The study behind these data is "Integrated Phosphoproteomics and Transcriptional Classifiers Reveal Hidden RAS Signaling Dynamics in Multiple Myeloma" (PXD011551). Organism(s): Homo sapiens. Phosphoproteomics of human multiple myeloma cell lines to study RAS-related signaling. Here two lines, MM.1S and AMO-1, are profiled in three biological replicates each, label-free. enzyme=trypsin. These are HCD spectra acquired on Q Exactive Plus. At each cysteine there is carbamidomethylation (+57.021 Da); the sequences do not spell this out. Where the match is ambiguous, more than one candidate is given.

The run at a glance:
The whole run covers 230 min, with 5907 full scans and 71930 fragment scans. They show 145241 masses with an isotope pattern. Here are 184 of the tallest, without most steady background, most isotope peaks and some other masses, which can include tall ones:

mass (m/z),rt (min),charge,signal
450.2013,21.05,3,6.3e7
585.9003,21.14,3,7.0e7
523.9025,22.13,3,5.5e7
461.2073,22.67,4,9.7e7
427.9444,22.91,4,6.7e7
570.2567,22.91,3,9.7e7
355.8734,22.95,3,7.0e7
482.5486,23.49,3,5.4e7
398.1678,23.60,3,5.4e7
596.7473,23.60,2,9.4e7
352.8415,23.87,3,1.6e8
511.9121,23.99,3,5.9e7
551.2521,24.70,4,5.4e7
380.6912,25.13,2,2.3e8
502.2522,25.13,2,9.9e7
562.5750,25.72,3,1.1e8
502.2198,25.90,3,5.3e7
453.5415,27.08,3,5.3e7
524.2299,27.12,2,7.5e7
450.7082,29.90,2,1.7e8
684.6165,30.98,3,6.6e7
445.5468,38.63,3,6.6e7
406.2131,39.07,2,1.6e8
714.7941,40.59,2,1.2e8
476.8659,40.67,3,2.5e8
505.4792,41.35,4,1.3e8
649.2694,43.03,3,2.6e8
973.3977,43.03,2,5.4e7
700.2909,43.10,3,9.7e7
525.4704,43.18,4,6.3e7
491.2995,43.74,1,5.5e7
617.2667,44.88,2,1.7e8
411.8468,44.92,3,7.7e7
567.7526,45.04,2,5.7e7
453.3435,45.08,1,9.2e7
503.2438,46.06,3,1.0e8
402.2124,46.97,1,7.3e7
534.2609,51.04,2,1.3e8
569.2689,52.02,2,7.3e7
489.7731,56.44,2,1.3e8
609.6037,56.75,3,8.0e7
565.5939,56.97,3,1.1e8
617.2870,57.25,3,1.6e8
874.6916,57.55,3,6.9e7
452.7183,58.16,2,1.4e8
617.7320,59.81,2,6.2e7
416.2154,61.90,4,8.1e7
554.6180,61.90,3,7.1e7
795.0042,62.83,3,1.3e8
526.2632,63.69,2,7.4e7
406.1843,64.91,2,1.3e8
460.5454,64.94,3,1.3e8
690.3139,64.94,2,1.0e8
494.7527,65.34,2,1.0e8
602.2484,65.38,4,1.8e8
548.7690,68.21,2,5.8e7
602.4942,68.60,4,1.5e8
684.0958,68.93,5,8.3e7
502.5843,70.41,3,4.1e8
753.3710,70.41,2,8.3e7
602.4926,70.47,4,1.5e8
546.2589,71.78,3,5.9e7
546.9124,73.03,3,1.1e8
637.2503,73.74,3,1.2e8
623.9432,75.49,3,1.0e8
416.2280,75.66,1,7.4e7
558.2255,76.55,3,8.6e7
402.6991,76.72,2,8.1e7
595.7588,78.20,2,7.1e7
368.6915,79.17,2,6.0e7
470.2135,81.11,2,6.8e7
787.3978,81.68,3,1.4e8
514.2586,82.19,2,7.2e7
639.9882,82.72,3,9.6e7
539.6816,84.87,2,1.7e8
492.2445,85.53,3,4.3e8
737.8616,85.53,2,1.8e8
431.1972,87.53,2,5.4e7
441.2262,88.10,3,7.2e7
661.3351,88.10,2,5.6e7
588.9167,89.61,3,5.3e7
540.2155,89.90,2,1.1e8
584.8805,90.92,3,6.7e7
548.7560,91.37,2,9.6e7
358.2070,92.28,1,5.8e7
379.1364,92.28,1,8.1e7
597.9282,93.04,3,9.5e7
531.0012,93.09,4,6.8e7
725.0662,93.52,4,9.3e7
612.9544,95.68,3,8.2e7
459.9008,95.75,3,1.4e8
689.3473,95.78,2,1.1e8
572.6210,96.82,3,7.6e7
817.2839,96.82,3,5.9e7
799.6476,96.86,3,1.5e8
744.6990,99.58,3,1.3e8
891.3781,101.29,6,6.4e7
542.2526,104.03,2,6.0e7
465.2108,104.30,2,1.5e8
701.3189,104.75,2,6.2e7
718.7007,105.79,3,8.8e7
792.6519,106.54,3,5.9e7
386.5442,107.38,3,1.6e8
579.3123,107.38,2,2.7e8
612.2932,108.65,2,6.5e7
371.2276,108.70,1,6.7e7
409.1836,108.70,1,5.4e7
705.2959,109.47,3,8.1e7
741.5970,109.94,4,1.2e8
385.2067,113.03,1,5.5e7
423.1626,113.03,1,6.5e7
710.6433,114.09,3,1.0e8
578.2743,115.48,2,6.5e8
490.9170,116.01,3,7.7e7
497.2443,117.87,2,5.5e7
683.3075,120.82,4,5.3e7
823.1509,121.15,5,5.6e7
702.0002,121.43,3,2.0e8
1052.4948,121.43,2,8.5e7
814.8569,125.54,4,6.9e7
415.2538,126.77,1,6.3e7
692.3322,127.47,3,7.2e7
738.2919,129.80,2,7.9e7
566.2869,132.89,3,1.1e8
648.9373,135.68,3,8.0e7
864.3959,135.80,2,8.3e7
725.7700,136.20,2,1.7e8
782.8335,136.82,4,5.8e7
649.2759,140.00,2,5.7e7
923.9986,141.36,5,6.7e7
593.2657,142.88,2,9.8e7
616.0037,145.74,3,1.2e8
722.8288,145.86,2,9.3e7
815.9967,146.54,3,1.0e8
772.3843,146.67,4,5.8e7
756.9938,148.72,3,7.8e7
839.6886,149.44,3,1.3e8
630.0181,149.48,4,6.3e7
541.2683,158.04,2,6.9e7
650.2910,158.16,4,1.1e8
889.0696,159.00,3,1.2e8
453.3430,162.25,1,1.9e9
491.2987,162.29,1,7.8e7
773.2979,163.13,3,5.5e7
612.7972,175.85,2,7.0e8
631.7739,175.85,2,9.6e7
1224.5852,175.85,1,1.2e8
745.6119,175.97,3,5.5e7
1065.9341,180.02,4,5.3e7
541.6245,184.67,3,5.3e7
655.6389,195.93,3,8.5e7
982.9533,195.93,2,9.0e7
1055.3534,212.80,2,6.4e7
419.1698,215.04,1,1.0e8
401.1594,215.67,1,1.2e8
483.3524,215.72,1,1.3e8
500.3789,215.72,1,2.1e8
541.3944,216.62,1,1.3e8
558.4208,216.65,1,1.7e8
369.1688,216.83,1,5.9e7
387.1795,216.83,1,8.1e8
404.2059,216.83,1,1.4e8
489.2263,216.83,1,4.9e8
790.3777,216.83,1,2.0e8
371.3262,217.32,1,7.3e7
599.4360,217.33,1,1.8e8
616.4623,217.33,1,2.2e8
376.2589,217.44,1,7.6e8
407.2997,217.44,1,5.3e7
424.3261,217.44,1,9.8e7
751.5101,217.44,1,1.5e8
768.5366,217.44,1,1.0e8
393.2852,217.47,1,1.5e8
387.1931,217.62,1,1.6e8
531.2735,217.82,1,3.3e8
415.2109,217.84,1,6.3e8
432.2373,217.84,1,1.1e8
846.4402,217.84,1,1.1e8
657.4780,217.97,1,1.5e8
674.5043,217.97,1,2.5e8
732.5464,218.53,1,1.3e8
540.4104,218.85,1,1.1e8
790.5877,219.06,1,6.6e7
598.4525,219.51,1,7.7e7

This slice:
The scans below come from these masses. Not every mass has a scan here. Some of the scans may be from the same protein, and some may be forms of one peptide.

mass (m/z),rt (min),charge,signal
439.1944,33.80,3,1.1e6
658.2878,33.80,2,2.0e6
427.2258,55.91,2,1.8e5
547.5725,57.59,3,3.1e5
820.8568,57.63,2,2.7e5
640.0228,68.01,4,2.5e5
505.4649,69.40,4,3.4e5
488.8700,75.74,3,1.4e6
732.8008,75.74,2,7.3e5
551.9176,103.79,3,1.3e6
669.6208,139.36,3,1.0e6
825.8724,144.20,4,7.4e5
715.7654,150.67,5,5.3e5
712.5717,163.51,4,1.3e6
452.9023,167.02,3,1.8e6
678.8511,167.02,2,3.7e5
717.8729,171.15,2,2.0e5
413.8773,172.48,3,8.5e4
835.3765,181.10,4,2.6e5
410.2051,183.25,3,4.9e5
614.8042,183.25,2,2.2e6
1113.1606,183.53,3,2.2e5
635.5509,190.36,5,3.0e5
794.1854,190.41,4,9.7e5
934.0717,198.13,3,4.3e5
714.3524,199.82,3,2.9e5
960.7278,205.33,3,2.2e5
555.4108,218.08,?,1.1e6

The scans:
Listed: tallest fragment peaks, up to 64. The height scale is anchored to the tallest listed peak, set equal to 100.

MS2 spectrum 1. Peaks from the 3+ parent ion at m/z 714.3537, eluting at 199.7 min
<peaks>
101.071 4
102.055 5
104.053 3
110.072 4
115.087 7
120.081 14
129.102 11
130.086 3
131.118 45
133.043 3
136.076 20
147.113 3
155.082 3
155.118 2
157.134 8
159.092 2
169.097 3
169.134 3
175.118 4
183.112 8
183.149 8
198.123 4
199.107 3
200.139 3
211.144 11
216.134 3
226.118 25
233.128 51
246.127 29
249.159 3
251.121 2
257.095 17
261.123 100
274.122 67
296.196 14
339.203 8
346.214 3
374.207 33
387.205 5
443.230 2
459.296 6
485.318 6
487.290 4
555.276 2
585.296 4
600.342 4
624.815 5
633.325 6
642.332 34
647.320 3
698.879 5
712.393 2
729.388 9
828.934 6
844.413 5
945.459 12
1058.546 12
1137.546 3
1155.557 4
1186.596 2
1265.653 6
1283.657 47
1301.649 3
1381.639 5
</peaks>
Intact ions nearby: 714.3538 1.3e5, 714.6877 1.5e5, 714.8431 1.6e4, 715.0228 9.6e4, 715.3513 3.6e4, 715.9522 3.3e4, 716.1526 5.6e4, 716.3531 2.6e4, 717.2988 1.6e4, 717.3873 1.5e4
Candidate peptides:
  LCLPYIPQLTDEDRLS[Phospho]K (secure)
From: Protein EFR3 homolog B (EFR3B, Q9Y2G0)
Peak identities: 274.12 b2; 1283.66 y11-H3PO4; 642.33 y11-H3PO4(2+); 374.21 int. LPY; 246.13 a2; 136.08 imm. Y; 945.46 y8-H3PO4; 1058.55 y9-H3PO4; 129.10 y1-H2O; 729.39 y6-H3PO4; 339.20 int. IPQ; 485.32 y4-H3PO4; 828.93 y14-H3PO4(2+); 387.21 b3; 698.88 y12-H3PO4(2+); 1381.64 y11; 102.06 imm. E; 844.41 y7-H3PO4; 101.07 imm. Q; 600.34 y5-H3PO4; 487.29 int. LPYI; 133.04 imm. C(cam); 130.09 y1-NH3; 147.11 y1; 216.13 y2-H3PO4; 647.32 b5; 555.28 int. PQLTD; 1186.60 y10-H3PO4

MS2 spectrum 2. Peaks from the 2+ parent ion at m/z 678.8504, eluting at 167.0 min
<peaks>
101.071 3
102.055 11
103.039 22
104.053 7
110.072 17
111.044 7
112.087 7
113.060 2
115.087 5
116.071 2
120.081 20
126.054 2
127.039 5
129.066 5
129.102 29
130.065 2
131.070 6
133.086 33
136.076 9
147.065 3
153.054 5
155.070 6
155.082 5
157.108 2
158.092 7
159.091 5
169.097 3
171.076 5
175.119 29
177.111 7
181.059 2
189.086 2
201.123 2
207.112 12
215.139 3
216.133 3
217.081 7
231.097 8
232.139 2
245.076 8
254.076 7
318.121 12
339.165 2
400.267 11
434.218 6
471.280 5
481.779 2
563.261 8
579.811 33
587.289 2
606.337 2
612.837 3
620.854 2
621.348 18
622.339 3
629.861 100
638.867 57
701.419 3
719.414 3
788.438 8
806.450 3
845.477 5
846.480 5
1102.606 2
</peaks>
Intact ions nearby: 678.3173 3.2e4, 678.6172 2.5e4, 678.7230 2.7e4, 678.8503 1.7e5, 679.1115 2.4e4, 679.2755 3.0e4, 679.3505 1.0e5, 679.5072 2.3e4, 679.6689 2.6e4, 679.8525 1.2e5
Candidate peptides:
  KWRS[Phospho]IFNLGR (secure)
From: Rho GTPase-activating protein 30 (ARHGAP30, Q7Z6I6)
Peak identities: 629.86 parent-H3PO4(2+); 175.12 y1; 120.08 imm. F; 788.44 y7-H3PO4; 112.09 imm. R-NH3; 158.09 y1-NH3; 159.09 imm. W; 471.28 b3; 719.41 y6; 157.11 y1-H2O; 606.34 y5; 232.14 y2

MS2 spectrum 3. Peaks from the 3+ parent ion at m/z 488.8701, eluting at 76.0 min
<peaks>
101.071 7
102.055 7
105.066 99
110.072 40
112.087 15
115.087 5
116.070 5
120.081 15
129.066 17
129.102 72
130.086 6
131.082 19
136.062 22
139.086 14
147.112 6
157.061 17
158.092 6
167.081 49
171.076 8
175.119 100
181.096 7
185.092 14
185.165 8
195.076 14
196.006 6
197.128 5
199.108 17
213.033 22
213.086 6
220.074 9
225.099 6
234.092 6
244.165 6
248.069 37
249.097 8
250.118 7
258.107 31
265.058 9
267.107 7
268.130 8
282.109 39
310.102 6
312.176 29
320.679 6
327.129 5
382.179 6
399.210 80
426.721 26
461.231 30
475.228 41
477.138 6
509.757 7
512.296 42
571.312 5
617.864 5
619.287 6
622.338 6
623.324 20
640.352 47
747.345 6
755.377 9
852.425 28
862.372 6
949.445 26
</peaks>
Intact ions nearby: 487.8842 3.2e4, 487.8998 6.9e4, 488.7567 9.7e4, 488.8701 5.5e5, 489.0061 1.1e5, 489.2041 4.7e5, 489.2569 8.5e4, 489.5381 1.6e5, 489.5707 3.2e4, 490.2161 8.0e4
Candidate peptides:
  SCTPS[Phospho]PDQISHR (secure)
From: Zinc finger CCCH-type antiviral protein 1 (ZC3HAV1, Q7Z2W4)
Peak identities: 175.12 y1; 399.21 y3; 640.35 y5; 512.30 y4; 110.07 imm. H; 248.07 b2; 461.23 y8-H3PO4(2+); 312.18 y2; 852.43 y7; 426.72 y7(2+); 623.32 y5-NH3; 199.11 int. TP; 112.09 imm. R-NH3; 185.09 int. PD-CO; 220.07 a2; 755.38 y6; 265.06 int. PS[Phospho]; 181.10 int. TP-H2O; 509.76 y9-H3PO4(2+); 101.07 imm. Q; 320.68 y5(2+); 477.14 int. PS[Phospho]PD; 158.09 y1-NH3; 622.34 y5-H2O; 225.10 int. SH; 382.18 y3-NH3; 213.09 int. PD

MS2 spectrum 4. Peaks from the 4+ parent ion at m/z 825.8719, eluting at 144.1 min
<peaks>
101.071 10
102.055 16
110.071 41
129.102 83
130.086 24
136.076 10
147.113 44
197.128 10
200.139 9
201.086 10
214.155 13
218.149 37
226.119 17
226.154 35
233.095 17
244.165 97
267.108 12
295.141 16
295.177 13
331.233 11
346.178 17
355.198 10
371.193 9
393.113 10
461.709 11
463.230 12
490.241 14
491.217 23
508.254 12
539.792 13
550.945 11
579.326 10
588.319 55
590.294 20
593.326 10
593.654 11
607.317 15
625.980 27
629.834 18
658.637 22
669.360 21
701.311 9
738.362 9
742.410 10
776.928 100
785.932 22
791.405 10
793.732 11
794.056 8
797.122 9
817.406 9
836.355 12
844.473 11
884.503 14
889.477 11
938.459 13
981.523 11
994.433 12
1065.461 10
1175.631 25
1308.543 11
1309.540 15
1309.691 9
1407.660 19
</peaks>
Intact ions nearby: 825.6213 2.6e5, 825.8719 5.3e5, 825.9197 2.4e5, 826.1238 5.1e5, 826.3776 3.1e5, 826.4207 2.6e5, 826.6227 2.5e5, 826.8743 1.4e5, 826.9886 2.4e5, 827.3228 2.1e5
Candidate peptides:
  QLEHVMDSAAEDPQS[Phospho]PKT[Phospho]PPHFQTHLAK at M+1 (probable)
From: Kinesin-like protein KIF15 (KIF15, Q9NS87)
Peak identities: 129.10 y1-H2O; 588.32 y10(2+); 147.11 y1; 110.07 imm. H; 218.15 y2; 226.15 int. PK; 1175.63 y10; 130.09 y1-NH3; 491.22 b4-NH3; 658.64 y16(3+); 590.29 b5-NH3; 629.83 y11-H3PO4(2+); 226.12 int. PQ; 102.06 imm. E; 1309.54 b12-NH3; 607.32 b5; 490.24 b4-H2O; 938.46 y16-H3PO4(2+); 214.16 a2; 539.79 y9(2+); 508.25 b4; 836.36 b7-NH3; 267.11 int. EH; 994.43 b9-NH3; 1308.54 b12-H2O; 844.47 y7; 981.52 y8; 461.71 b8-H2O(2+); 331.23 y3; 393.11 int. PQS[Phospho]; 742.41 y13-H3PO4(2+); 101.07 a1; 791.41 y13(2+); 579.33 a5; 201.09 int. AE; 1065.46 b10-NH3; 371.19 b3; 200.14 y2-H2O; 738.36 b6

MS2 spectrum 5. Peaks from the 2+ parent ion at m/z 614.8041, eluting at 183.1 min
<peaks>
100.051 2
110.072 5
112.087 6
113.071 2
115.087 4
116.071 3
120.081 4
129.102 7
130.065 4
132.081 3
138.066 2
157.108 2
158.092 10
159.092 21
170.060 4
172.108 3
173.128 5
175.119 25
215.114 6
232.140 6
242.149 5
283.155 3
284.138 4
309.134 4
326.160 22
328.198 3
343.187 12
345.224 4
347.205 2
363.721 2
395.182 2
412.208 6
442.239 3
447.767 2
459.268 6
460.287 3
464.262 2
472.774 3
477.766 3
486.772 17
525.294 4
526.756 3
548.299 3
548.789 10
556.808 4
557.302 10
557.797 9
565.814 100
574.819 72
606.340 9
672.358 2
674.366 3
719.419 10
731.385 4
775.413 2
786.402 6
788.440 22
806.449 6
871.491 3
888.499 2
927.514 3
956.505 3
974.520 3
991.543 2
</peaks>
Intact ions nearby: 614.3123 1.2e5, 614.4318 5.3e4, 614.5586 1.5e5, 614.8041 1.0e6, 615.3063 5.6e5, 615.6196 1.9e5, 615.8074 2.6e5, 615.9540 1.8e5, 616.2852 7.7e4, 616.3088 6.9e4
Compared with scan 2, this peptide measures about 128.09 Da lighter. Recurring here: scan 2's y1, y2, y5 and y6. Shifted by that mass: scan 2's b3 to 343.19 (b2 here).
Candidate peptides:
  WRS[Phospho]IFNLGR (secure)
From: Rho GTPase-activating protein 30 (ARHGAP30, Q7Z6I6)
Peak identities: 565.81 parent-H3PO4(2+); 175.12 y1; 788.44 y7-H3PO4; 326.16 b2-NH3; 159.09 imm. W; 343.19 b2; 158.09 y1-NH3; 719.42 y6; 606.34 y5; 412.21 b3-H3PO4; 786.40 b6-H3PO4; 459.27 y4; 112.09 imm. R-NH3; 215.11 y2-NH3; 232.14 y2; 345.22 y3; 120.08 imm. F; 525.29 b4-H3PO4; 472.77 y8-H3PO4(2+); 328.20 y3-NH3; 956.51 b8-H3PO4; 442.24 y4-NH3; 672.36 b5-H3PO4; 157.11 y1-H2O

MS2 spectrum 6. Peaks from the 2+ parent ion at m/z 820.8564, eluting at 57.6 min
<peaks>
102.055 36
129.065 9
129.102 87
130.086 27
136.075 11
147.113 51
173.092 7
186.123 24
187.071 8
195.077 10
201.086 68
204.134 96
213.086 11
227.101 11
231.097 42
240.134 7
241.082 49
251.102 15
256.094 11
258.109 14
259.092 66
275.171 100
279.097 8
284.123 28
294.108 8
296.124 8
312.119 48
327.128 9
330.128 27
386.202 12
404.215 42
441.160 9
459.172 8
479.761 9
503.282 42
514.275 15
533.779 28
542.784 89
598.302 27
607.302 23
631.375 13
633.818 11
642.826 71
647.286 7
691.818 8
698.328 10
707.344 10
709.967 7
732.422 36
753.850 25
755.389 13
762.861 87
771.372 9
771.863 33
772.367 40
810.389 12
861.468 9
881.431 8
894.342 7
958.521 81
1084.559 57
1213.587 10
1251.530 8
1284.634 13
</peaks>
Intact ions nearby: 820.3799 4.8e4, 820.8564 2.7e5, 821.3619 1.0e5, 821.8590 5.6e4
Candidate peptides:
  EEAEGS[Phospho]PETKVEAGK (secure)
From: Rho GTPase-activating protein 30 (ARHGAP30, Q7Z6I6)
Peak identities: 275.17 y3; 204.13 y2; 542.78 y11-H3PO4(2+); 129.10 y1-H2O; 958.52 y9; 642.83 y13-H3PO4(2+); 201.09 int. EA; 259.09 b2; 1084.56 y11-H3PO4; 147.11 y1; 241.08 b2-H2O; 312.12 b3-H2O; 404.22 y4; 503.28 y5; 231.10 a2; 772.37 parent-H3PO4(2+) iso1; 732.42 y7; 102.06 a1; 771.86 parent-H3PO4(2+); 130.09 y1-NH3; 330.13 b3; 186.12 y2-H2O; 607.30 y12-H3PO4(2+); 514.28 y10-H3PO4(2+); 258.11 int. AEG; 1284.63 y13-H3PO4; 631.38 y6; 386.20 y4-H2O; 227.10 int. PE; 707.34 y14-H3PO4(2+); 479.76 y9(2+); 129.07 int. AG; 441.16 b4-H2O; 861.47 y8; 691.82 y13(2+); 459.17 b4; 187.07 int. EG; 647.29 y12-H2O(2+); 173.09 int. EA-CO

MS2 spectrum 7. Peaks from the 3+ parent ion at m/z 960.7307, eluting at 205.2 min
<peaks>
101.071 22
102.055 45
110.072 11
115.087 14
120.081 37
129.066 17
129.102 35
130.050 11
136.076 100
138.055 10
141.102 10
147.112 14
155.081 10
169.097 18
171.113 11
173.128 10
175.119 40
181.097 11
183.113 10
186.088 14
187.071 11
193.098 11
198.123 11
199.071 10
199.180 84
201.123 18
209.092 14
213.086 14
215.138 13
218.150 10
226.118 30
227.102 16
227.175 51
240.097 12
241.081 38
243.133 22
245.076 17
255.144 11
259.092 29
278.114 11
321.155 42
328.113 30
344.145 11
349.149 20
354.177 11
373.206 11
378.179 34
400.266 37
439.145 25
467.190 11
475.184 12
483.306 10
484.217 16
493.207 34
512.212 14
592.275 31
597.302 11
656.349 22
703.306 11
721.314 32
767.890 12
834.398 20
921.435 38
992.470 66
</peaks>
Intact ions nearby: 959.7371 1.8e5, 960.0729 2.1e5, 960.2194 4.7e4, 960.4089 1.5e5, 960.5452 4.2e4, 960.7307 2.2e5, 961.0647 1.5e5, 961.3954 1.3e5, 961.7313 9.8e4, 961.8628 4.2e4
Candidate peptides:
  AGGYYLEEDTLS[Phospho]EGS[Phospho]GVASLEVDCAK (uncertain)
  AGGYYLEEDT[Phospho]LSEGS[Phospho]GVASLEVDCAK (outside chance)
  AGGYYLEEDT[Phospho]LS[Phospho]EGSGVASLEVDCAK (outside chance)
From: Rho GTPase-activating protein 30 (ARHGAP30, Q7Z6I6)
Peak identities (first sequence): 136.08 imm. Y; 992.47 y9; 102.06 imm. E; 321.16 a4; 921.44 y8; 129.10 y1-H2O; 493.21 y4; 378.18 y3; 721.31 y6; 592.28 y5; 101.07 a2; 349.15 b4; 834.40 y7; 201.12 y2-NH3; 129.07 b2; 484.22 a5; 147.11 y1; 186.09 b3; 512.21 b5; 703.31 y6-H2O; 278.11 int. GGY; 344.15 int. EVD; 218.15 y2

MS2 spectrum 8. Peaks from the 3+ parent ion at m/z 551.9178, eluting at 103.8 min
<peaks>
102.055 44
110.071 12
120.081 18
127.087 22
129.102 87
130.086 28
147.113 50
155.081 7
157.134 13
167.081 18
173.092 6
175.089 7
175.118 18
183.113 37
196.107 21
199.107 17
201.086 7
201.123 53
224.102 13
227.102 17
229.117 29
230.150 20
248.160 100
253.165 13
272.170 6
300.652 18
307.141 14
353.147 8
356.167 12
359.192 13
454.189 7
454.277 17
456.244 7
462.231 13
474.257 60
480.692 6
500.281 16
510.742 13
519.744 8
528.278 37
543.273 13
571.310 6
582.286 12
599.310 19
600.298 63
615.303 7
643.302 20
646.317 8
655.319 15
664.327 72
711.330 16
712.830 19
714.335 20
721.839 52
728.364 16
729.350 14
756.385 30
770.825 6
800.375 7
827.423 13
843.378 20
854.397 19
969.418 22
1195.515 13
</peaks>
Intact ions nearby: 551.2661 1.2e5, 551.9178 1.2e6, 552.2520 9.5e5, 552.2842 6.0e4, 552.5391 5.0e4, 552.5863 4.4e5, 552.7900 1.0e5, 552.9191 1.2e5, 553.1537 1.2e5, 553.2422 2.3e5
Candidate peptides:
  LDIREEAEGS[Phospho]PETK (secure)
From: Rho GTPase-activating protein 30 (ARHGAP30, Q7Z6I6)
Peak identities: 248.16 y2; 129.10 y1-H2O; 664.33 y12-H3PO4(2+); 600.30 y6-H3PO4; 474.26 y4; 201.12 a2; 721.84 y13-H3PO4(2+); 147.11 y1; 102.06 imm. E; 528.28 int. IREE; 756.39 b6; 229.12 b2; 130.09 y1-NH3; 230.15 y2-H2O; 300.65 y6-H3PO4(2+); 199.11 int. PE-CO; 227.10 int. PE; 729.35 y7-H3PO4; 543.27 y5-H3PO4; 827.42 b7; 359.19 y3-H2O; 800.38 y8-H3PO4; 201.09 int. EA; 456.24 y4-H2O; 770.83 y13(2+); 173.09 int. EA-CO

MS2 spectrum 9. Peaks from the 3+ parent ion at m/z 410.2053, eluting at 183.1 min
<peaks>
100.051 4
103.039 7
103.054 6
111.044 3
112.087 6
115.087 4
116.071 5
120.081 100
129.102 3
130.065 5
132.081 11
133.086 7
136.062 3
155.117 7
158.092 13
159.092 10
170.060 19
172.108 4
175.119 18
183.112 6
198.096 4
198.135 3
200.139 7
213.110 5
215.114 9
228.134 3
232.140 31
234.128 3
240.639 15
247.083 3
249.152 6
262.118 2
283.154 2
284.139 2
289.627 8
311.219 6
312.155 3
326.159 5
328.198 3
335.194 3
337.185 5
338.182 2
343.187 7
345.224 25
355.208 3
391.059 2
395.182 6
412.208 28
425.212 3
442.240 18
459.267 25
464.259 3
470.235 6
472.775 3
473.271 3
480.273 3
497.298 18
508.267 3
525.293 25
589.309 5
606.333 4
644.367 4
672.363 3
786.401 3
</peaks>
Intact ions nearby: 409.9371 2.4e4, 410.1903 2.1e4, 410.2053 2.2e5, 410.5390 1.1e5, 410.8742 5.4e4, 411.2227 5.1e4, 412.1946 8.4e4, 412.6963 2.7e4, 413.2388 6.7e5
Same neutral mass as scan 5, in a different charge state and at about the same time. The peaks in common include that scan's b2, y1, y2, y3, y4 and y5.
Candidate peptides:
  WRS[Phospho]IFNLGR (secure)
From: Rho GTPase-activating protein 30 (ARHGAP30, Q7Z6I6)
Peak identities: 120.08 imm. F; 232.14 y2; 412.21 b3-H3PO4; 345.22 y3; 459.27 y4; 525.29 b4-H3PO4; 442.24 y4-NH3; 175.12 y1; 158.09 y1-NH3; 159.09 imm. W; 215.11 y2-NH3; 343.19 b2; 200.14 int. NL-CO; 112.09 imm. R-NH3; 589.31 y5-NH3; 326.16 b2-NH3; 606.33 y5; 672.36 b5-H3PO4; 786.40 b6-H3PO4; 228.13 int. NL; 247.08 b3-NH3(2+); 328.20 y3-NH3; 472.78 y8-H3PO4(2+); 262.12 int. FN

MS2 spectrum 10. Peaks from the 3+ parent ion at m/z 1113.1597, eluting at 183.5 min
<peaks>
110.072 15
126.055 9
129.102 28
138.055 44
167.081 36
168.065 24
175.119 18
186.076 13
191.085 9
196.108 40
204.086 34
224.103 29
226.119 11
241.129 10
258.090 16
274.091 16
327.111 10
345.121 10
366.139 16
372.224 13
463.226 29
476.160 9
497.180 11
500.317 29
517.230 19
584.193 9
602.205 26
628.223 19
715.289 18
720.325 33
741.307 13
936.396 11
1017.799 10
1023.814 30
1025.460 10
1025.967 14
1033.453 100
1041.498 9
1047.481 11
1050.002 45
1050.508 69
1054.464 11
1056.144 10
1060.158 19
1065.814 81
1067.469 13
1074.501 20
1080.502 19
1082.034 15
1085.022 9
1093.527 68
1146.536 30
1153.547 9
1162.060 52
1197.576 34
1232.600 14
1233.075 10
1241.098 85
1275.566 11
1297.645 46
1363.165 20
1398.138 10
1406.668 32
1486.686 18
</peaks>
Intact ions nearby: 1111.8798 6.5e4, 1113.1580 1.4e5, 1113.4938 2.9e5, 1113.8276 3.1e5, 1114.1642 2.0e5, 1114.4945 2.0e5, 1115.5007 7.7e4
Candidate peptides:
  TS[Phospho]PCSMISAHSPRPLSCLELPSEGAEGSGSR (favoured)
  T[Phospho]SPCSMISAHSPRPLSCLELPSEGAEGSGSR (outside chance)
From: Rho GTPase-activating protein 30 (ARHGAP30, Q7Z6I6)
Peak identities (first sequence): 1033.45 y11; 1241.10 y24(2+); 1050.51 y20(2+) iso1; 1093.53 y21(2+); 1162.06 y22(2+); 1297.65 y25(2+); 1050.00 y20(2+); 1197.58 y23(2+); 720.33 y8; 1406.67 y27(2+); 1146.54 y12; 1023.81 y29(3+); 463.23 y5; 1363.17 y26(2+); 1080.50 parent-H3PO4(3+); 517.23 y11(2+); 175.12 y1; 1486.69 y28(2+); 258.09 int. PC; 110.07 imm. H; 936.40 y10; 1047.48 b19-H3PO4(2+); 345.12 int. PCS; 327.11 int. PCS-H2O; 1085.02 y21-NH3(2+); 476.16 int. PCSM; 1153.55 y22-NH3(2+); 1041.50 y20-NH3(2+)

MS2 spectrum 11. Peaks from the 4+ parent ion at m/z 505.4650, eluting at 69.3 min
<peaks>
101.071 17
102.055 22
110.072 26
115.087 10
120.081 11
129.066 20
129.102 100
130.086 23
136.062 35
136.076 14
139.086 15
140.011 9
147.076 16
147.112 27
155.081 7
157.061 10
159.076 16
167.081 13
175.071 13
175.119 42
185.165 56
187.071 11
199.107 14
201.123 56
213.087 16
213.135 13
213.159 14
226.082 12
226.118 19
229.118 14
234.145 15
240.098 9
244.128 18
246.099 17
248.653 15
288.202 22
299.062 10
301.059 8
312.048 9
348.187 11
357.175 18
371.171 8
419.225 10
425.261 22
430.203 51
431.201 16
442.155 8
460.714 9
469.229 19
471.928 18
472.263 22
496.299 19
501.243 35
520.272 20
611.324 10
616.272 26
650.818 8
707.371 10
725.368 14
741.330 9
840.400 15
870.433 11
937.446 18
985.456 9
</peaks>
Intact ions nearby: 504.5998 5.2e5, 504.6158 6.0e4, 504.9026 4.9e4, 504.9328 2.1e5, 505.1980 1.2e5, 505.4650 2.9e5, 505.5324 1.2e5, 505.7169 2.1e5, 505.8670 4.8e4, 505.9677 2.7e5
Candidate peptides:
  SSSPCRT[Phospho]PEPDNDAHLR (uncertain)
  SSS[Phospho]PCRTPEPDNDAHLR (uncertain)
From: Ubiquitin carboxyl-terminal hydrolase 20 (USP20, Q9Y2K6)
Peak identities (first sequence): 175.12 y1; 110.07 imm. H; 288.20 y2; 102.06 imm. E; 425.26 y3; 496.30 y4; 469.23 y8(2+); 937.45 y8; 147.08 a2; 840.40 y7; 248.65 y4(2+); 725.37 y6; 213.14 y3(2+); 175.07 b2; 157.06 b2-H2O; 611.32 y5; 460.71 y8-NH3(2+); 442.16 int. PDND

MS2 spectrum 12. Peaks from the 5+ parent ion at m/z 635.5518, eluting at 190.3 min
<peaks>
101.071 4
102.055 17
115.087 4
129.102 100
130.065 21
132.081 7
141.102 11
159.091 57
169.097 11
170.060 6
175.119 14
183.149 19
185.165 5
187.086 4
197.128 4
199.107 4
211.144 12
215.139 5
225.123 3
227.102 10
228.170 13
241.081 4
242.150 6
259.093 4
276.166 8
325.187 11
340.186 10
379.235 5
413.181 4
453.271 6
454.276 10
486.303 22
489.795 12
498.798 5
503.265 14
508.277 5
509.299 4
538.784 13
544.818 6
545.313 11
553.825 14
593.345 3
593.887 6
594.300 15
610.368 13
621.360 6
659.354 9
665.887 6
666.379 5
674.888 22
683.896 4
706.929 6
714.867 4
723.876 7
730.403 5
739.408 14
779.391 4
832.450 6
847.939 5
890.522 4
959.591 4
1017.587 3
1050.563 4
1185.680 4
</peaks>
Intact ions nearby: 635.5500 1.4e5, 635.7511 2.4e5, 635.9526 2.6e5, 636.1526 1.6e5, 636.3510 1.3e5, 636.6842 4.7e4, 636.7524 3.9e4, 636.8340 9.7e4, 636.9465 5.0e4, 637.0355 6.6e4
Candidate peptides:
  VKPAPLEIKPLPEWEELQAPVRS[Phospho]PITR (secure)
From: GRB2-associated-binding protein 1 (GAB1, Q13480)
Peak identities: 159.09 imm. W; 674.89 y12-H3PO4(2+); 486.30 y4; 102.06 imm. E; 594.30 y10-NH3(2+); 175.12 y1; 503.27 y8(2+); 553.83 y10-H3PO4(2+); 739.41 y13-H3PO4(2+); 610.37 y11-H3PO4(2+); 228.17 b2; 538.78 y9(2+); 211.14 b2-NH3; 489.80 y9-H3PO4(2+); 141.10 int. PA-CO; 169.10 int. PA; 227.10 int. PE; 454.28 y8-H3PO4(2+); 340.19 int. PLE; 659.35 y11(2+); 276.17 y2; 723.88 y12(2+); 706.93 b13(2+); 621.36 int. PAPLEI; 453.27 int. PLEI; 242.15 int. LQ; 593.89 b11(2+); 832.45 y14-H3PO4(2+); 508.28 int. PAPLE; 215.14 int. IT; 379.24 b4-NH3; 259.09 int. EE; 199.11 int. PE-CO; 779.39 y13-H2O(2+); 714.87 y12-H2O(2+); 1050.56 y18-H3PO4(2+); 413.18 int. PEW; 197.13 int. PV; 101.07 imm. Q; 959.59 b9-NH3; 241.08 int. EE-H2O

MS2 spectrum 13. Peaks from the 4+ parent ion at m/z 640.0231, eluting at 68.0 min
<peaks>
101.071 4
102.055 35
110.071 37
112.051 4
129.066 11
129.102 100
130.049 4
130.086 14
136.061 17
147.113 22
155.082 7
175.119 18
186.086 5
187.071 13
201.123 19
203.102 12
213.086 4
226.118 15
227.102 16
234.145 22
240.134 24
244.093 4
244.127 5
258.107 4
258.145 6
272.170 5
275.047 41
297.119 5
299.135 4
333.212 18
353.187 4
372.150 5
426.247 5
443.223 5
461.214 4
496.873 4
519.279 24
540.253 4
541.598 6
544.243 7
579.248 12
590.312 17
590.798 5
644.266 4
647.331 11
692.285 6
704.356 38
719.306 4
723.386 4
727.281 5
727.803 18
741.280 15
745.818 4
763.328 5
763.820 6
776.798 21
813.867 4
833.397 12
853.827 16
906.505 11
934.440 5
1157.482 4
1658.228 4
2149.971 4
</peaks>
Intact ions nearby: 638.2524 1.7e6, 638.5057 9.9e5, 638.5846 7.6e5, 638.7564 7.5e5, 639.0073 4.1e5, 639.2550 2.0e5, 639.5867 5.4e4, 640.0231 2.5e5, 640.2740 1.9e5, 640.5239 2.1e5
Candidate peptides:
  KDQGDGEDSRS[Phospho]PEAATEGGAGEVSK (favoured)
  KDQGDGEDS[Phospho]RSPEAATEGGAGEVSK (outside chance)
From: Rho GTPase-activating protein 30 (ARHGAP30, Q7Z6I6)
Peak identities (first sequence): 129.10 y1-H2O; 704.36 y8; 102.06 imm. E; 519.28 y5; 147.11 y1; 234.15 y2; 776.80 b14(2+); 333.21 y3; 727.80 b14-H3PO4(2+); 590.31 y6; 227.10 b2-NH3; 853.83 b16-H2O(2+); 226.12 b2-H2O; 741.28 b13(2+); 130.09 y1-NH3; 187.07 int. GE; 579.25 b11-H3PO4(2+); 833.40 y9; 129.07 int. GA; 647.33 y7; 544.24 b5; 692.29 b13-H3PO4(2+); 934.44 y10; 763.33 b15-H3PO4(2+); 244.13 b2; 186.09 int. QG; 101.07 imm. Q; 258.11 int. AGE; 244.09 int. DQ; 1157.48 y23(2+)

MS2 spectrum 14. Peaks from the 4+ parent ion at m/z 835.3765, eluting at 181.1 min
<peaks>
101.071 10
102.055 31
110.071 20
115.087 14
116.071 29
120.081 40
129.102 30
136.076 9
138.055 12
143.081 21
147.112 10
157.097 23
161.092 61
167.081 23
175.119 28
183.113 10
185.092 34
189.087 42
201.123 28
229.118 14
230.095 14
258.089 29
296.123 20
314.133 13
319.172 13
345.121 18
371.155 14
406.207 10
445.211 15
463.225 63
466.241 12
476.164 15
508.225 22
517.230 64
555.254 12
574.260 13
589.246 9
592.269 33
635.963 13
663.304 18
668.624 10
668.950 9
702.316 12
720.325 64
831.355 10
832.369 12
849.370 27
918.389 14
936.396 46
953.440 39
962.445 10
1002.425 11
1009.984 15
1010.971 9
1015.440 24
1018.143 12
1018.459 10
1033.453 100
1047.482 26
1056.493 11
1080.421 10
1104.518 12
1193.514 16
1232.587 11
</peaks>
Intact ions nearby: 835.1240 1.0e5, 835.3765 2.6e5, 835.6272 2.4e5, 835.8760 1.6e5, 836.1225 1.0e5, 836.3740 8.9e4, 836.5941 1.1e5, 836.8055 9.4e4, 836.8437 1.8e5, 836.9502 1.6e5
Candidate peptides:
  TSPCSMISAHS[Phospho]PRPLSCLELPSEGAEGSGSR at M+1 (outside chance)
  TSPCS[Phospho]MISAHSPRPLSCLELPSEGAEGSGSR at M+1 (outside chance)
  TSPCSMIS[Phospho]AHSPRPLSCLELPSEGAEGSGSR at M+1 (outside chance)
  TSPCSMISAHSPRPLS[Phospho]CLELPSEGAEGSGSR at M+1 (outside chance)
From: Rho GTPase-activating protein 30 (ARHGAP30, Q7Z6I6), if the peptide is right
Peak identities (first sequence): 1033.45 y11; 720.33 y8; 517.23 y11(2+); 463.23 y5; 161.09 a2; 936.40 y10; 189.09 b2; 185.09 int. SP; 592.27 y6; 102.06 imm. E; 258.09 int. PC; 201.12 int. IS; 175.12 y1; 849.37 y9; 1047.48 b19-H3PO4(2+); 1015.44 y11-H2O; 167.08 int. SP-H2O; 157.10 int. SP-CO; 508.23 y11-H2O(2+); 110.07 imm. H; 296.12 int. PSE-H2O; 345.12 int. SPC; 663.30 y7; 445.21 y5-H2O; 476.16 int. PCSM; 918.39 y10-H2O; 230.10 int. PC-CO; 371.16 int. PSEG; 574.26 y6-H2O; 314.13 int. PSE; 319.17 y3; 702.32 y8-H2O; 183.11 int. IS-H2O; 406.21 y4; 831.36 y9-H2O; 589.25 int. PCSMI

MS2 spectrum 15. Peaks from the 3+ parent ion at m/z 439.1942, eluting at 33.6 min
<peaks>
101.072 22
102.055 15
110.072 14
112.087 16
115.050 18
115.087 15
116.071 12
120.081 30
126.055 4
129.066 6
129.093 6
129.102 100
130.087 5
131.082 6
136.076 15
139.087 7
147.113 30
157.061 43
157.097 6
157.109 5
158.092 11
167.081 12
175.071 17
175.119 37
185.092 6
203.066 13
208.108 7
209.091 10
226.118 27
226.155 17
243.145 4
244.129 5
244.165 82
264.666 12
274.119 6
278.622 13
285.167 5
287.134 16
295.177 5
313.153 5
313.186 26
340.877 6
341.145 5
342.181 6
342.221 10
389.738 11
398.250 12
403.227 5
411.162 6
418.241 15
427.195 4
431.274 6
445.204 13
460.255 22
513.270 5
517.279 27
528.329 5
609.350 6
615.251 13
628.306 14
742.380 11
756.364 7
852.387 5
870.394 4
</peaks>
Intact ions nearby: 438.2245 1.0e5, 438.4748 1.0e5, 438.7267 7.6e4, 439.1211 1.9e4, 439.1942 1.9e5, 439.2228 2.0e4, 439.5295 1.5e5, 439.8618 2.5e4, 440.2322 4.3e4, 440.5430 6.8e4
Candidate peptides:
  SDKNQQGFS[Phospho]PK (secure)
From: Kinesin-like protein KIF15 (KIF15, Q9NS87)
Peak identities: 129.10 y1-H2O; 244.17 y2; 120.08 imm. F; 147.11 y1; 517.28 y5-H3PO4; 313.19 y3-H3PO4; 101.07 imm. Q; 460.26 y4-H3PO4; 226.16 y2-H2O; 175.07 a2; 287.13 b5(2+); 203.07 b2; 615.25 y5; 278.62 b5-NH3(2+); 445.20 b4; 411.16 y3; 157.10 y3-H3PO4(2+); 130.09 y1-NH3; 313.15 b3-H2O; 427.20 b4-H2O

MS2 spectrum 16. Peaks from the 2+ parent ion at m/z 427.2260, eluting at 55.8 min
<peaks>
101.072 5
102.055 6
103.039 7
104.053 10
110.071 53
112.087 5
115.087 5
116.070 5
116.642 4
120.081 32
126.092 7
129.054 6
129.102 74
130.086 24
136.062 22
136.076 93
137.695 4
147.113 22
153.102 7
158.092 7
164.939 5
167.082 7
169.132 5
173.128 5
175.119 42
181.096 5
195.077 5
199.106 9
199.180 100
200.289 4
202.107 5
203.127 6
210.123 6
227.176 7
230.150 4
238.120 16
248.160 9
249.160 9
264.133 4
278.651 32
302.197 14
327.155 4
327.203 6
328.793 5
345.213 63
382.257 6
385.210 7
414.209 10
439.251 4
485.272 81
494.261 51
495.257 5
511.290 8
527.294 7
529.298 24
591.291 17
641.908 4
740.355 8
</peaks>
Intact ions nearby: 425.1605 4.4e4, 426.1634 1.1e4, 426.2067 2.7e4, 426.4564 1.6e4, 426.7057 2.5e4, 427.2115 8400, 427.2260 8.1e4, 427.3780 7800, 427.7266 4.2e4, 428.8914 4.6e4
Candidate peptides:
  IITT[Phospho]PTK (uncertain)
  IIT[Phospho]TPTK (uncertain)
From: Kinesin-like protein KIF15 (KIF15, Q9NS87)
Peak identities (first sequence): 199.18 a2; 129.10 y1-H2O; 345.21 y3; 529.30 y5-H3PO4; 130.09 y1-NH3; 147.11 y1; 248.16 y2; 740.36 y6; 227.18 b2; 327.20 y3-H2O; 230.15 y2-H2O

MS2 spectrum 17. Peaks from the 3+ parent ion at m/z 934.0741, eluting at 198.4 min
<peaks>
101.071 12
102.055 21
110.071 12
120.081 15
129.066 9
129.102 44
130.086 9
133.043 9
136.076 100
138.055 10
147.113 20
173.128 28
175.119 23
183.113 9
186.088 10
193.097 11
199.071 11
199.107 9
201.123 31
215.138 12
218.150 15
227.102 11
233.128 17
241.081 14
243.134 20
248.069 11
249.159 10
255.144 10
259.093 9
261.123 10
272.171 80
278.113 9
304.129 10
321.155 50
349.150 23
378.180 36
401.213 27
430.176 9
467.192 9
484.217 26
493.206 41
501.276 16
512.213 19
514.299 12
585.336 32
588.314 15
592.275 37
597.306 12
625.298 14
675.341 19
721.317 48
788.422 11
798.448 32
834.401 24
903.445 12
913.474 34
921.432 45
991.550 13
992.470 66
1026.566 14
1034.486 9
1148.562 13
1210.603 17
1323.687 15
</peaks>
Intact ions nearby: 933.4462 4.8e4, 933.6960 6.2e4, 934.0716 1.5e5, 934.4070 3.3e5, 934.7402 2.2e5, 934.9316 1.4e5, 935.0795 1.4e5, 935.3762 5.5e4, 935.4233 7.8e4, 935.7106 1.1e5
Candidate peptides:
  AGGYYLEEDTLS[Phospho]EGSGVASLEVDCAK (uncertain)
  AGGYYLEEDTLSEGS[Phospho]GVASLEVDCAK (outside chance)
  AGGYYLEEDT[Phospho]LSEGSGVASLEVDCAK (outside chance)
From: Rho GTPase-activating protein 30 (ARHGAP30, Q7Z6I6)
Peak identities (first sequence): 136.08 imm. Y; 992.47 y9; 321.16 a4; 721.32 y6; 921.43 y8; 129.10 y1-H2O; 493.21 y4; 592.28 y5; 378.18 y3; 201.12 y2-NH3; 484.22 a5; 834.40 y7; 349.15 b4; 102.06 imm. E; 243.13 int. LE; 147.11 y1; 512.21 b5; 218.15 y2; 625.30 b6; 241.08 int. EE-H2O; 1148.56 y11; 597.31 a6; 101.07 a2; 215.14 int. TL; 186.09 b3; 129.07 b2; 133.04 imm. C(cam); 278.11 int. GGY; 259.09 int. EE; 130.09 y1-NH3

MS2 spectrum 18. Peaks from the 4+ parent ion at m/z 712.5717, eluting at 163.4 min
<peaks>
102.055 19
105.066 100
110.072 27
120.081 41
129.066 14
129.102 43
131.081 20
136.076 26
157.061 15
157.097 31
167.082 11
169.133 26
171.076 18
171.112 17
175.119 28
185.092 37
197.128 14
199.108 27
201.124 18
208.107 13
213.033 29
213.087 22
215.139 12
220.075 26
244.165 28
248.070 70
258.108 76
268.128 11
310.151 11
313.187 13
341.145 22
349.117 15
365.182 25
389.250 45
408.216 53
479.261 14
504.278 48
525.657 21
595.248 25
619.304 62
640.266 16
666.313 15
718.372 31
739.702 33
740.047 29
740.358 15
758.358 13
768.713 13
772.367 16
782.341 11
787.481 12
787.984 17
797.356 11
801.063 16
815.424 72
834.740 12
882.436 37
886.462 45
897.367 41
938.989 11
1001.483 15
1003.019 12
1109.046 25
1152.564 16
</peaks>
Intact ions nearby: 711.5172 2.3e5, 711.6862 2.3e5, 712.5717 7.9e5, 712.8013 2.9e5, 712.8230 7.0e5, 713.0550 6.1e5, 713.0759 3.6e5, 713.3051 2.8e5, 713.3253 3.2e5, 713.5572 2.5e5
Candidate peptides:
  SCTPSPDQISHRAS[Phospho]LEDAPVDDLTR (uncertain)
  SCTPSPDQIS[Phospho]HRASLEDAPVDDLTR (outside chance)
From: Zinc finger CCCH-type antiviral protein 1 (ZC3HAV1, Q7Z2W4)
Peak identities (first sequence): 815.42 y7; 248.07 b2; 619.30 y5; 408.22 y7(2+); 504.28 y4; 389.25 y3; 886.46 y8; 882.44 y16-H3PO4(2+); 718.37 y6; 175.12 y1; 110.07 imm. H; 220.08 a2; 1109.05 y20-H3PO4(2+); 341.15 int. PDQ; 102.06 imm. E; 772.37 y20(3+); 1152.56 y21-H3PO4(2+); 349.12 b3; 1001.48 y9

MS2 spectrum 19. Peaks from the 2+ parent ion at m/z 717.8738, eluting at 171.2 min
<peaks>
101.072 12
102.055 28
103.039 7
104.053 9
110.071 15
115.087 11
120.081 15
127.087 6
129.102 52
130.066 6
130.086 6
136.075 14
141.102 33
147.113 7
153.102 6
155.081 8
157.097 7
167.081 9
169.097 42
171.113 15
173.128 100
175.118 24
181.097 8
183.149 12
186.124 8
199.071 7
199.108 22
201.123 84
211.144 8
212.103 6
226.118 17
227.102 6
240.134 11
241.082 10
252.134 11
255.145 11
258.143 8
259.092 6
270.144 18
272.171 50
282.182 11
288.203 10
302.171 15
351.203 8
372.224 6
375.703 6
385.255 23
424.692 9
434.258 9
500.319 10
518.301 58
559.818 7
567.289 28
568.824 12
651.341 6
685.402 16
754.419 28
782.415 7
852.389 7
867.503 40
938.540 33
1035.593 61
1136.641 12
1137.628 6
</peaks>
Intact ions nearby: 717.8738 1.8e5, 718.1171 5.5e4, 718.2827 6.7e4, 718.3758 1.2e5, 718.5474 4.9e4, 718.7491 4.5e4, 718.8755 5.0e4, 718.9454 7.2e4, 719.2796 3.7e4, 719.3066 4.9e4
Candidate peptides:
  TVTPALS[Phospho]SNVLPR (secure)
From: Endoplasmic reticulum junction formation protein lunapark (LNPK, Q9C0E8)
Peak identities: 173.13 a2; 201.12 b2; 1035.59 y10-H3PO4; 518.30 y10-H3PO4(2+); 272.17 y2; 169.10 int. PA; 867.50 y8-H3PO4; 938.54 y9-H3PO4; 141.10 int. PA-CO; 754.42 y7-H3PO4; 567.29 y10(2+); 175.12 y1; 385.26 y3; 199.11 int. TP; 270.14 int. TPA; 685.40 y6; 302.17 b3; 171.11 int. TP-CO; 568.82 y11-H3PO4(2+); 1136.64 y11-H3PO4; 183.15 int. LP-CO; 252.13 int. TPA-H2O; 255.15 y2-NH3; 282.18 int. PAL; 434.26 y8-H3PO4(2+); 211.14 int. LP; 181.10 int. TP-H2O; 852.39 y7

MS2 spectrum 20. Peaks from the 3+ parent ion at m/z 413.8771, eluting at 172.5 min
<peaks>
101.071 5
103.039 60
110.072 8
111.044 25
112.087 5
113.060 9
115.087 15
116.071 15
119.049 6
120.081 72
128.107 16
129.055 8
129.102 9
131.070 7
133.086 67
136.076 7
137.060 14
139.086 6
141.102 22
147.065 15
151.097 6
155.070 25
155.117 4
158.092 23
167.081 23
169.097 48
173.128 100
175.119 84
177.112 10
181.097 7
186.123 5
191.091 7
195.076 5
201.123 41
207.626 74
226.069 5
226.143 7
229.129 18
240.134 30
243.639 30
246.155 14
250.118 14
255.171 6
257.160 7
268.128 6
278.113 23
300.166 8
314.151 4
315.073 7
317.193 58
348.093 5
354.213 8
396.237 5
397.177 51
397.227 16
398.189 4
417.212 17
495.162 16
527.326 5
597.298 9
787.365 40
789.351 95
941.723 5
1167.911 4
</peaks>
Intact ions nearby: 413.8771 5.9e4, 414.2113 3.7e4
Candidate peptides:
  TVFS[Phospho]PTLPAAR (favoured)
  TVFSPT[Phospho]LPAAR (outside chance)
From: Zinc finger CCCH-type antiviral protein 1 (ZC3HAV1, Q7Z2W4)
Peak identities (first sequence): 173.13 a2; 175.12 y1; 207.63 y4(2+); 120.08 imm. F; 317.19 y3; 201.12 b2; 240.13 int. PAA; 158.09 y1-NH3; 229.13 y2-NH3; 417.21 b4-H3PO4; 246.16 y2; 300.17 y3-NH3; 354.21 y7-H2O(2+); 527.33 y5; 112.09 imm. R-NH3; 396.24 y4-H2O

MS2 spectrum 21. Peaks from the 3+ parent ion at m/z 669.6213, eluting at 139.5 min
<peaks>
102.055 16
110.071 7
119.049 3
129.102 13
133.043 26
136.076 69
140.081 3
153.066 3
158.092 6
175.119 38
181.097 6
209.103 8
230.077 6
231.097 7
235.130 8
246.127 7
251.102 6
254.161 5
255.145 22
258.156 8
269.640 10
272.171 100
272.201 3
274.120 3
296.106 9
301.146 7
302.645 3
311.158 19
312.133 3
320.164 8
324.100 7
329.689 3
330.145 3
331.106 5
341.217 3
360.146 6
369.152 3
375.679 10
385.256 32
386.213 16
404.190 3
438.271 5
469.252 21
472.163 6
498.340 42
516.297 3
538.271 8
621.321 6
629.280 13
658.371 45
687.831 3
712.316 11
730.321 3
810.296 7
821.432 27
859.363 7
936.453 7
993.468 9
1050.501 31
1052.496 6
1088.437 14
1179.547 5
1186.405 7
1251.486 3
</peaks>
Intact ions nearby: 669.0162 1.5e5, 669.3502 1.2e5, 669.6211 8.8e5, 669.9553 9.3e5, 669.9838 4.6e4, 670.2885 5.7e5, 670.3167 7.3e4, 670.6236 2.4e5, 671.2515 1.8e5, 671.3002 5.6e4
Candidate peptides:
  RTQT[Phospho]CTEGGDYCLIPR (secure)
From: Rho GTPase-activating protein 30 (ARHGAP30, Q7Z6I6)
Peak identities: 272.17 y2; 136.08 imm. Y; 658.37 y5; 498.34 y4; 175.12 y1; 385.26 y3; 1050.50 y9; 821.43 y6; 133.04 imm. C(cam); 255.15 y2-NH3; 469.25 b4-H3PO4; 102.06 imm. E; 386.21 b3; 1088.44 b10-H3PO4; 629.28 b5-H3PO4; 296.11 int. YC-CO; 258.16 b2; 235.13 b4-H3PO4(2+); 324.10 int. YC; 810.30 b6-H2O; 859.36 b7-H3PO4; 231.10 int. TE; 246.13 int. CL-CO; 1186.41 b10; 936.45 y7; 230.08 int. GGD; 158.09 y1-NH3; 254.16 y2-H2O; 1179.55 y10; 730.32 b6-H3PO4; 329.69 y5(2+); 274.12 int. CL

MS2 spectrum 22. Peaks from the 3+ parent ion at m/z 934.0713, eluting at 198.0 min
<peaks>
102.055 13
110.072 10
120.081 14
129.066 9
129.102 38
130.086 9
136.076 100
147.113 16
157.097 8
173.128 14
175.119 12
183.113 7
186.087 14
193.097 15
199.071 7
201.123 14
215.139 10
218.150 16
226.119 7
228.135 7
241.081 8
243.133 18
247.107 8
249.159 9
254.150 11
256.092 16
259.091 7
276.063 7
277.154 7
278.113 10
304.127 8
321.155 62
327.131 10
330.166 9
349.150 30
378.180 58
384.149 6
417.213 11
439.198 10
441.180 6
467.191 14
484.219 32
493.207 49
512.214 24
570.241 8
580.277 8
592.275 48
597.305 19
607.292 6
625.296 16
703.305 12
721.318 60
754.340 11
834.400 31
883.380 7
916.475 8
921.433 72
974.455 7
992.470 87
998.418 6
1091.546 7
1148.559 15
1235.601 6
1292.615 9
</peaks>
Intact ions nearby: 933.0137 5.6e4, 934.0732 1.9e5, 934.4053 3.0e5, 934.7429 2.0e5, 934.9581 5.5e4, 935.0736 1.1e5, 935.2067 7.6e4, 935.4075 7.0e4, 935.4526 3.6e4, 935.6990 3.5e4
Candidate peptides:
  AGGYYLEEDTLS[Phospho]EGSGVASLEVDCAK (favoured)
  AGGYYLEEDT[Phospho]LSEGSGVASLEVDCAK (outside chance)
From: Rho GTPase-activating protein 30 (ARHGAP30, Q7Z6I6)
Peak identities (first sequence): 136.08 imm. Y; 992.47 y9; 921.43 y8; 321.16 a4; 721.32 y6; 378.18 y3; 493.21 y4; 592.28 y5; 129.10 y1-H2O; 484.22 a5; 834.40 y7; 349.15 b4; 512.21 b5; 597.31 a6; 243.13 int. LE; 218.15 y2; 147.11 y1; 625.30 b6; 1148.56 y11; 186.09 b3; 201.12 y2-NH3; 102.06 imm. E; 703.31 y6-H2O; 754.34 b7; 215.14 int. TL; 278.11 int. GGY; 327.13 int. YY; 130.09 y1-NH3; 330.17 int. DTL; 249.16 int. YL-CO; 1292.62 y13; 129.07 b2; 157.10 int. GV; 241.08 int. EE-H2O; 247.11 y4(2+); 259.09 int. EE; 277.15 int. YL; 1091.55 y10; 974.46 y9-H2O; 883.38 b8; 228.14 int. GVA; 276.06 int. DC; 1235.60 y12; 998.42 b9; 607.29 b6-H2O

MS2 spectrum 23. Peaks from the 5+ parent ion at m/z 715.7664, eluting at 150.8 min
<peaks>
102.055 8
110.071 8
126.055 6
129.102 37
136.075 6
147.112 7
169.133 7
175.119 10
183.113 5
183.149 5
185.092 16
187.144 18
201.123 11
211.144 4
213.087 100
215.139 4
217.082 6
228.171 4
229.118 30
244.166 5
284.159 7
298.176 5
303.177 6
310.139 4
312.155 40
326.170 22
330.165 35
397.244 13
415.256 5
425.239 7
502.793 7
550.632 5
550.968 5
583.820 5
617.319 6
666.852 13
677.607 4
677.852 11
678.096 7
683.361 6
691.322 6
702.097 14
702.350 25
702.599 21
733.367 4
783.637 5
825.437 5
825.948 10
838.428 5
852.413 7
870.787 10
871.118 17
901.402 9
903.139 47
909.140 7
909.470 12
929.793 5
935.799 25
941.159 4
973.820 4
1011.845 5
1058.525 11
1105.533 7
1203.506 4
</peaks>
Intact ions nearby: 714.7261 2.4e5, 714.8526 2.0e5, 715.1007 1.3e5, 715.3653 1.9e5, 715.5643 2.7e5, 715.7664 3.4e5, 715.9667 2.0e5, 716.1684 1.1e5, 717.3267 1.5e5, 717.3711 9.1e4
Candidate peptides:
  LDTIPDIPPPRPPKPHPAHDRS[Phospho]PVETCSIPR at M+2 (probable)
From: GRB2-associated-binding protein 1 (GAB1, Q13480)
Peak identities: 312.16 b3-H2O; 330.17 b3; 229.12 b2; 935.80 y24(3+); 326.17 int. IPD; 201.12 a2; 1058.53 y9; 175.12 y1; 901.40 y15(2+); 102.06 imm. E; 110.07 imm. H; 425.24 b4-H2O; 852.41 y15-H3PO4(2+); 691.32 y11(2+); 298.18 int. SIP; 1011.85 y26(3+); 733.37 y6

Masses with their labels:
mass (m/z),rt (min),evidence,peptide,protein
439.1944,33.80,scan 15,SDKNQQGFS[Phospho]PK,KIF15
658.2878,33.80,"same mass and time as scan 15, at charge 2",SDKNQQGFS[Phospho]PK,KIF15
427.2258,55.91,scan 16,IITT[Phospho]PTK (site uncertain),KIF15
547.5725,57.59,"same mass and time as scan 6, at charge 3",EEAEGS[Phospho]PETKVEAGK,ARHGAP30
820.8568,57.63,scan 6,EEAEGS[Phospho]PETKVEAGK,ARHGAP30
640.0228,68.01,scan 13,KDQGDGEDSRS[Phospho]PEAATEGGAGEVSK (site uncertain),ARHGAP30
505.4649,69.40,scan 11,SSSPCRT[Phospho]PEPDNDAHLR (site uncertain),USP20
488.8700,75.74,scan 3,SCTPS[Phospho]PDQISHR,ZC3HAV1
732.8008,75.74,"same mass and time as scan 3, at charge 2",SCTPS[Phospho]PDQISHR,ZC3HAV1
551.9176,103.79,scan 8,LDIREEAEGS[Phospho]PETK,ARHGAP30
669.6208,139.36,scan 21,RTQT[Phospho]CTEGGDYCLIPR,ARHGAP30
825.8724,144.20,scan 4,QLEHVMDSAAEDPQS[Phospho]PKT[Phospho]PPHFQTHLAK at M+1,KIF15
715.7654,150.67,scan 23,LDTIPDIPPPRPPKPHPAHDRS[Phospho]PVETCSIPR at M+2,GAB1
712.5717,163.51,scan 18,SCTPSPDQISHRAS[Phospho]LEDAPVDDLTR (site uncertain),ZC3HAV1
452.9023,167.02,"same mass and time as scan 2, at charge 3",KWRS[Phospho]IFNLGR,ARHGAP30
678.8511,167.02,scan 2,KWRS[Phospho]IFNLGR,ARHGAP30
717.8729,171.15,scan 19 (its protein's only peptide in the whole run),TVTPALS[Phospho]SNVLPR,LNPK (rests on one peptide)
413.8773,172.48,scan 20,TVFS[Phospho]PTLPAAR (site uncertain),ZC3HAV1
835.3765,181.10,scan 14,TSPCSMISAHS[Phospho]PRPLSCLELPSEGAEGSGSR at M+1 (only a guess),"ARHGAP30, if the peptide is right"
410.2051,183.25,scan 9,WRS[Phospho]IFNLGR,ARHGAP30
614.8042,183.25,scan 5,WRS[Phospho]IFNLGR,ARHGAP30
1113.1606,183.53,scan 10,TS[Phospho]PCSMISAHSPRPLSCLELPSEGAEGSGSR (site uncertain),ARHGAP30
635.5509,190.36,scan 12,VKPAPLEIKPLPEWEELQAPVRS[Phospho]PITR,GAB1
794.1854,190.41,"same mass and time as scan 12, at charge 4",VKPAPLEIKPLPEWEELQAPVRS[Phospho]PITR,GAB1
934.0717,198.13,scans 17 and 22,AGGYYLEEDTLS[Phospho]EGSGVASLEVDCAK (site uncertain),ARHGAP30
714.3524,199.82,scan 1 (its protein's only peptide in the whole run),LCLPYIPQLTDEDRLS[Phospho]K,EFR3B (rests on one peptide)
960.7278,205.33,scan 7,AGGYYLEEDTLS[Phospho]EGS[Phospho]GVASLEVDCAK (site uncertain),ARHGAP30
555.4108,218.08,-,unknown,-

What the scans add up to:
- Scans 2, 5, 6, 7, 8, 9, 10, 13, 17, 21 and 22: 8 peptides of Rho GTPase-activating protein 30 (ARHGAP30, Q7Z6I6). These scans cover residues 288-297, 669-687, 812-836, 851-876 and 1017-1063 of its 1101 residues. Scan 14 may belong here too.
- Scans 3, 18 and 20: 3 peptides of Zinc finger CCCH-type antiviral protein 1 (ZC3HAV1, Q7Z2W4). These scans cover residues 271-295 and 375-385 of its 902 residues.
- Scans 4, 15 and 16: 3 peptides of Kinesin-like protein KIF15 (KIF15, Q9NS87). These scans cover residues 560-570, 658-664 and 1127-1154 of its 1388 residues.
- Scans 12 and 23: 2 peptides of GRB2-associated-binding protein 1 (GAB1, Q13480). These scans cover residues 334-364 and 529-555 of its 694 residues.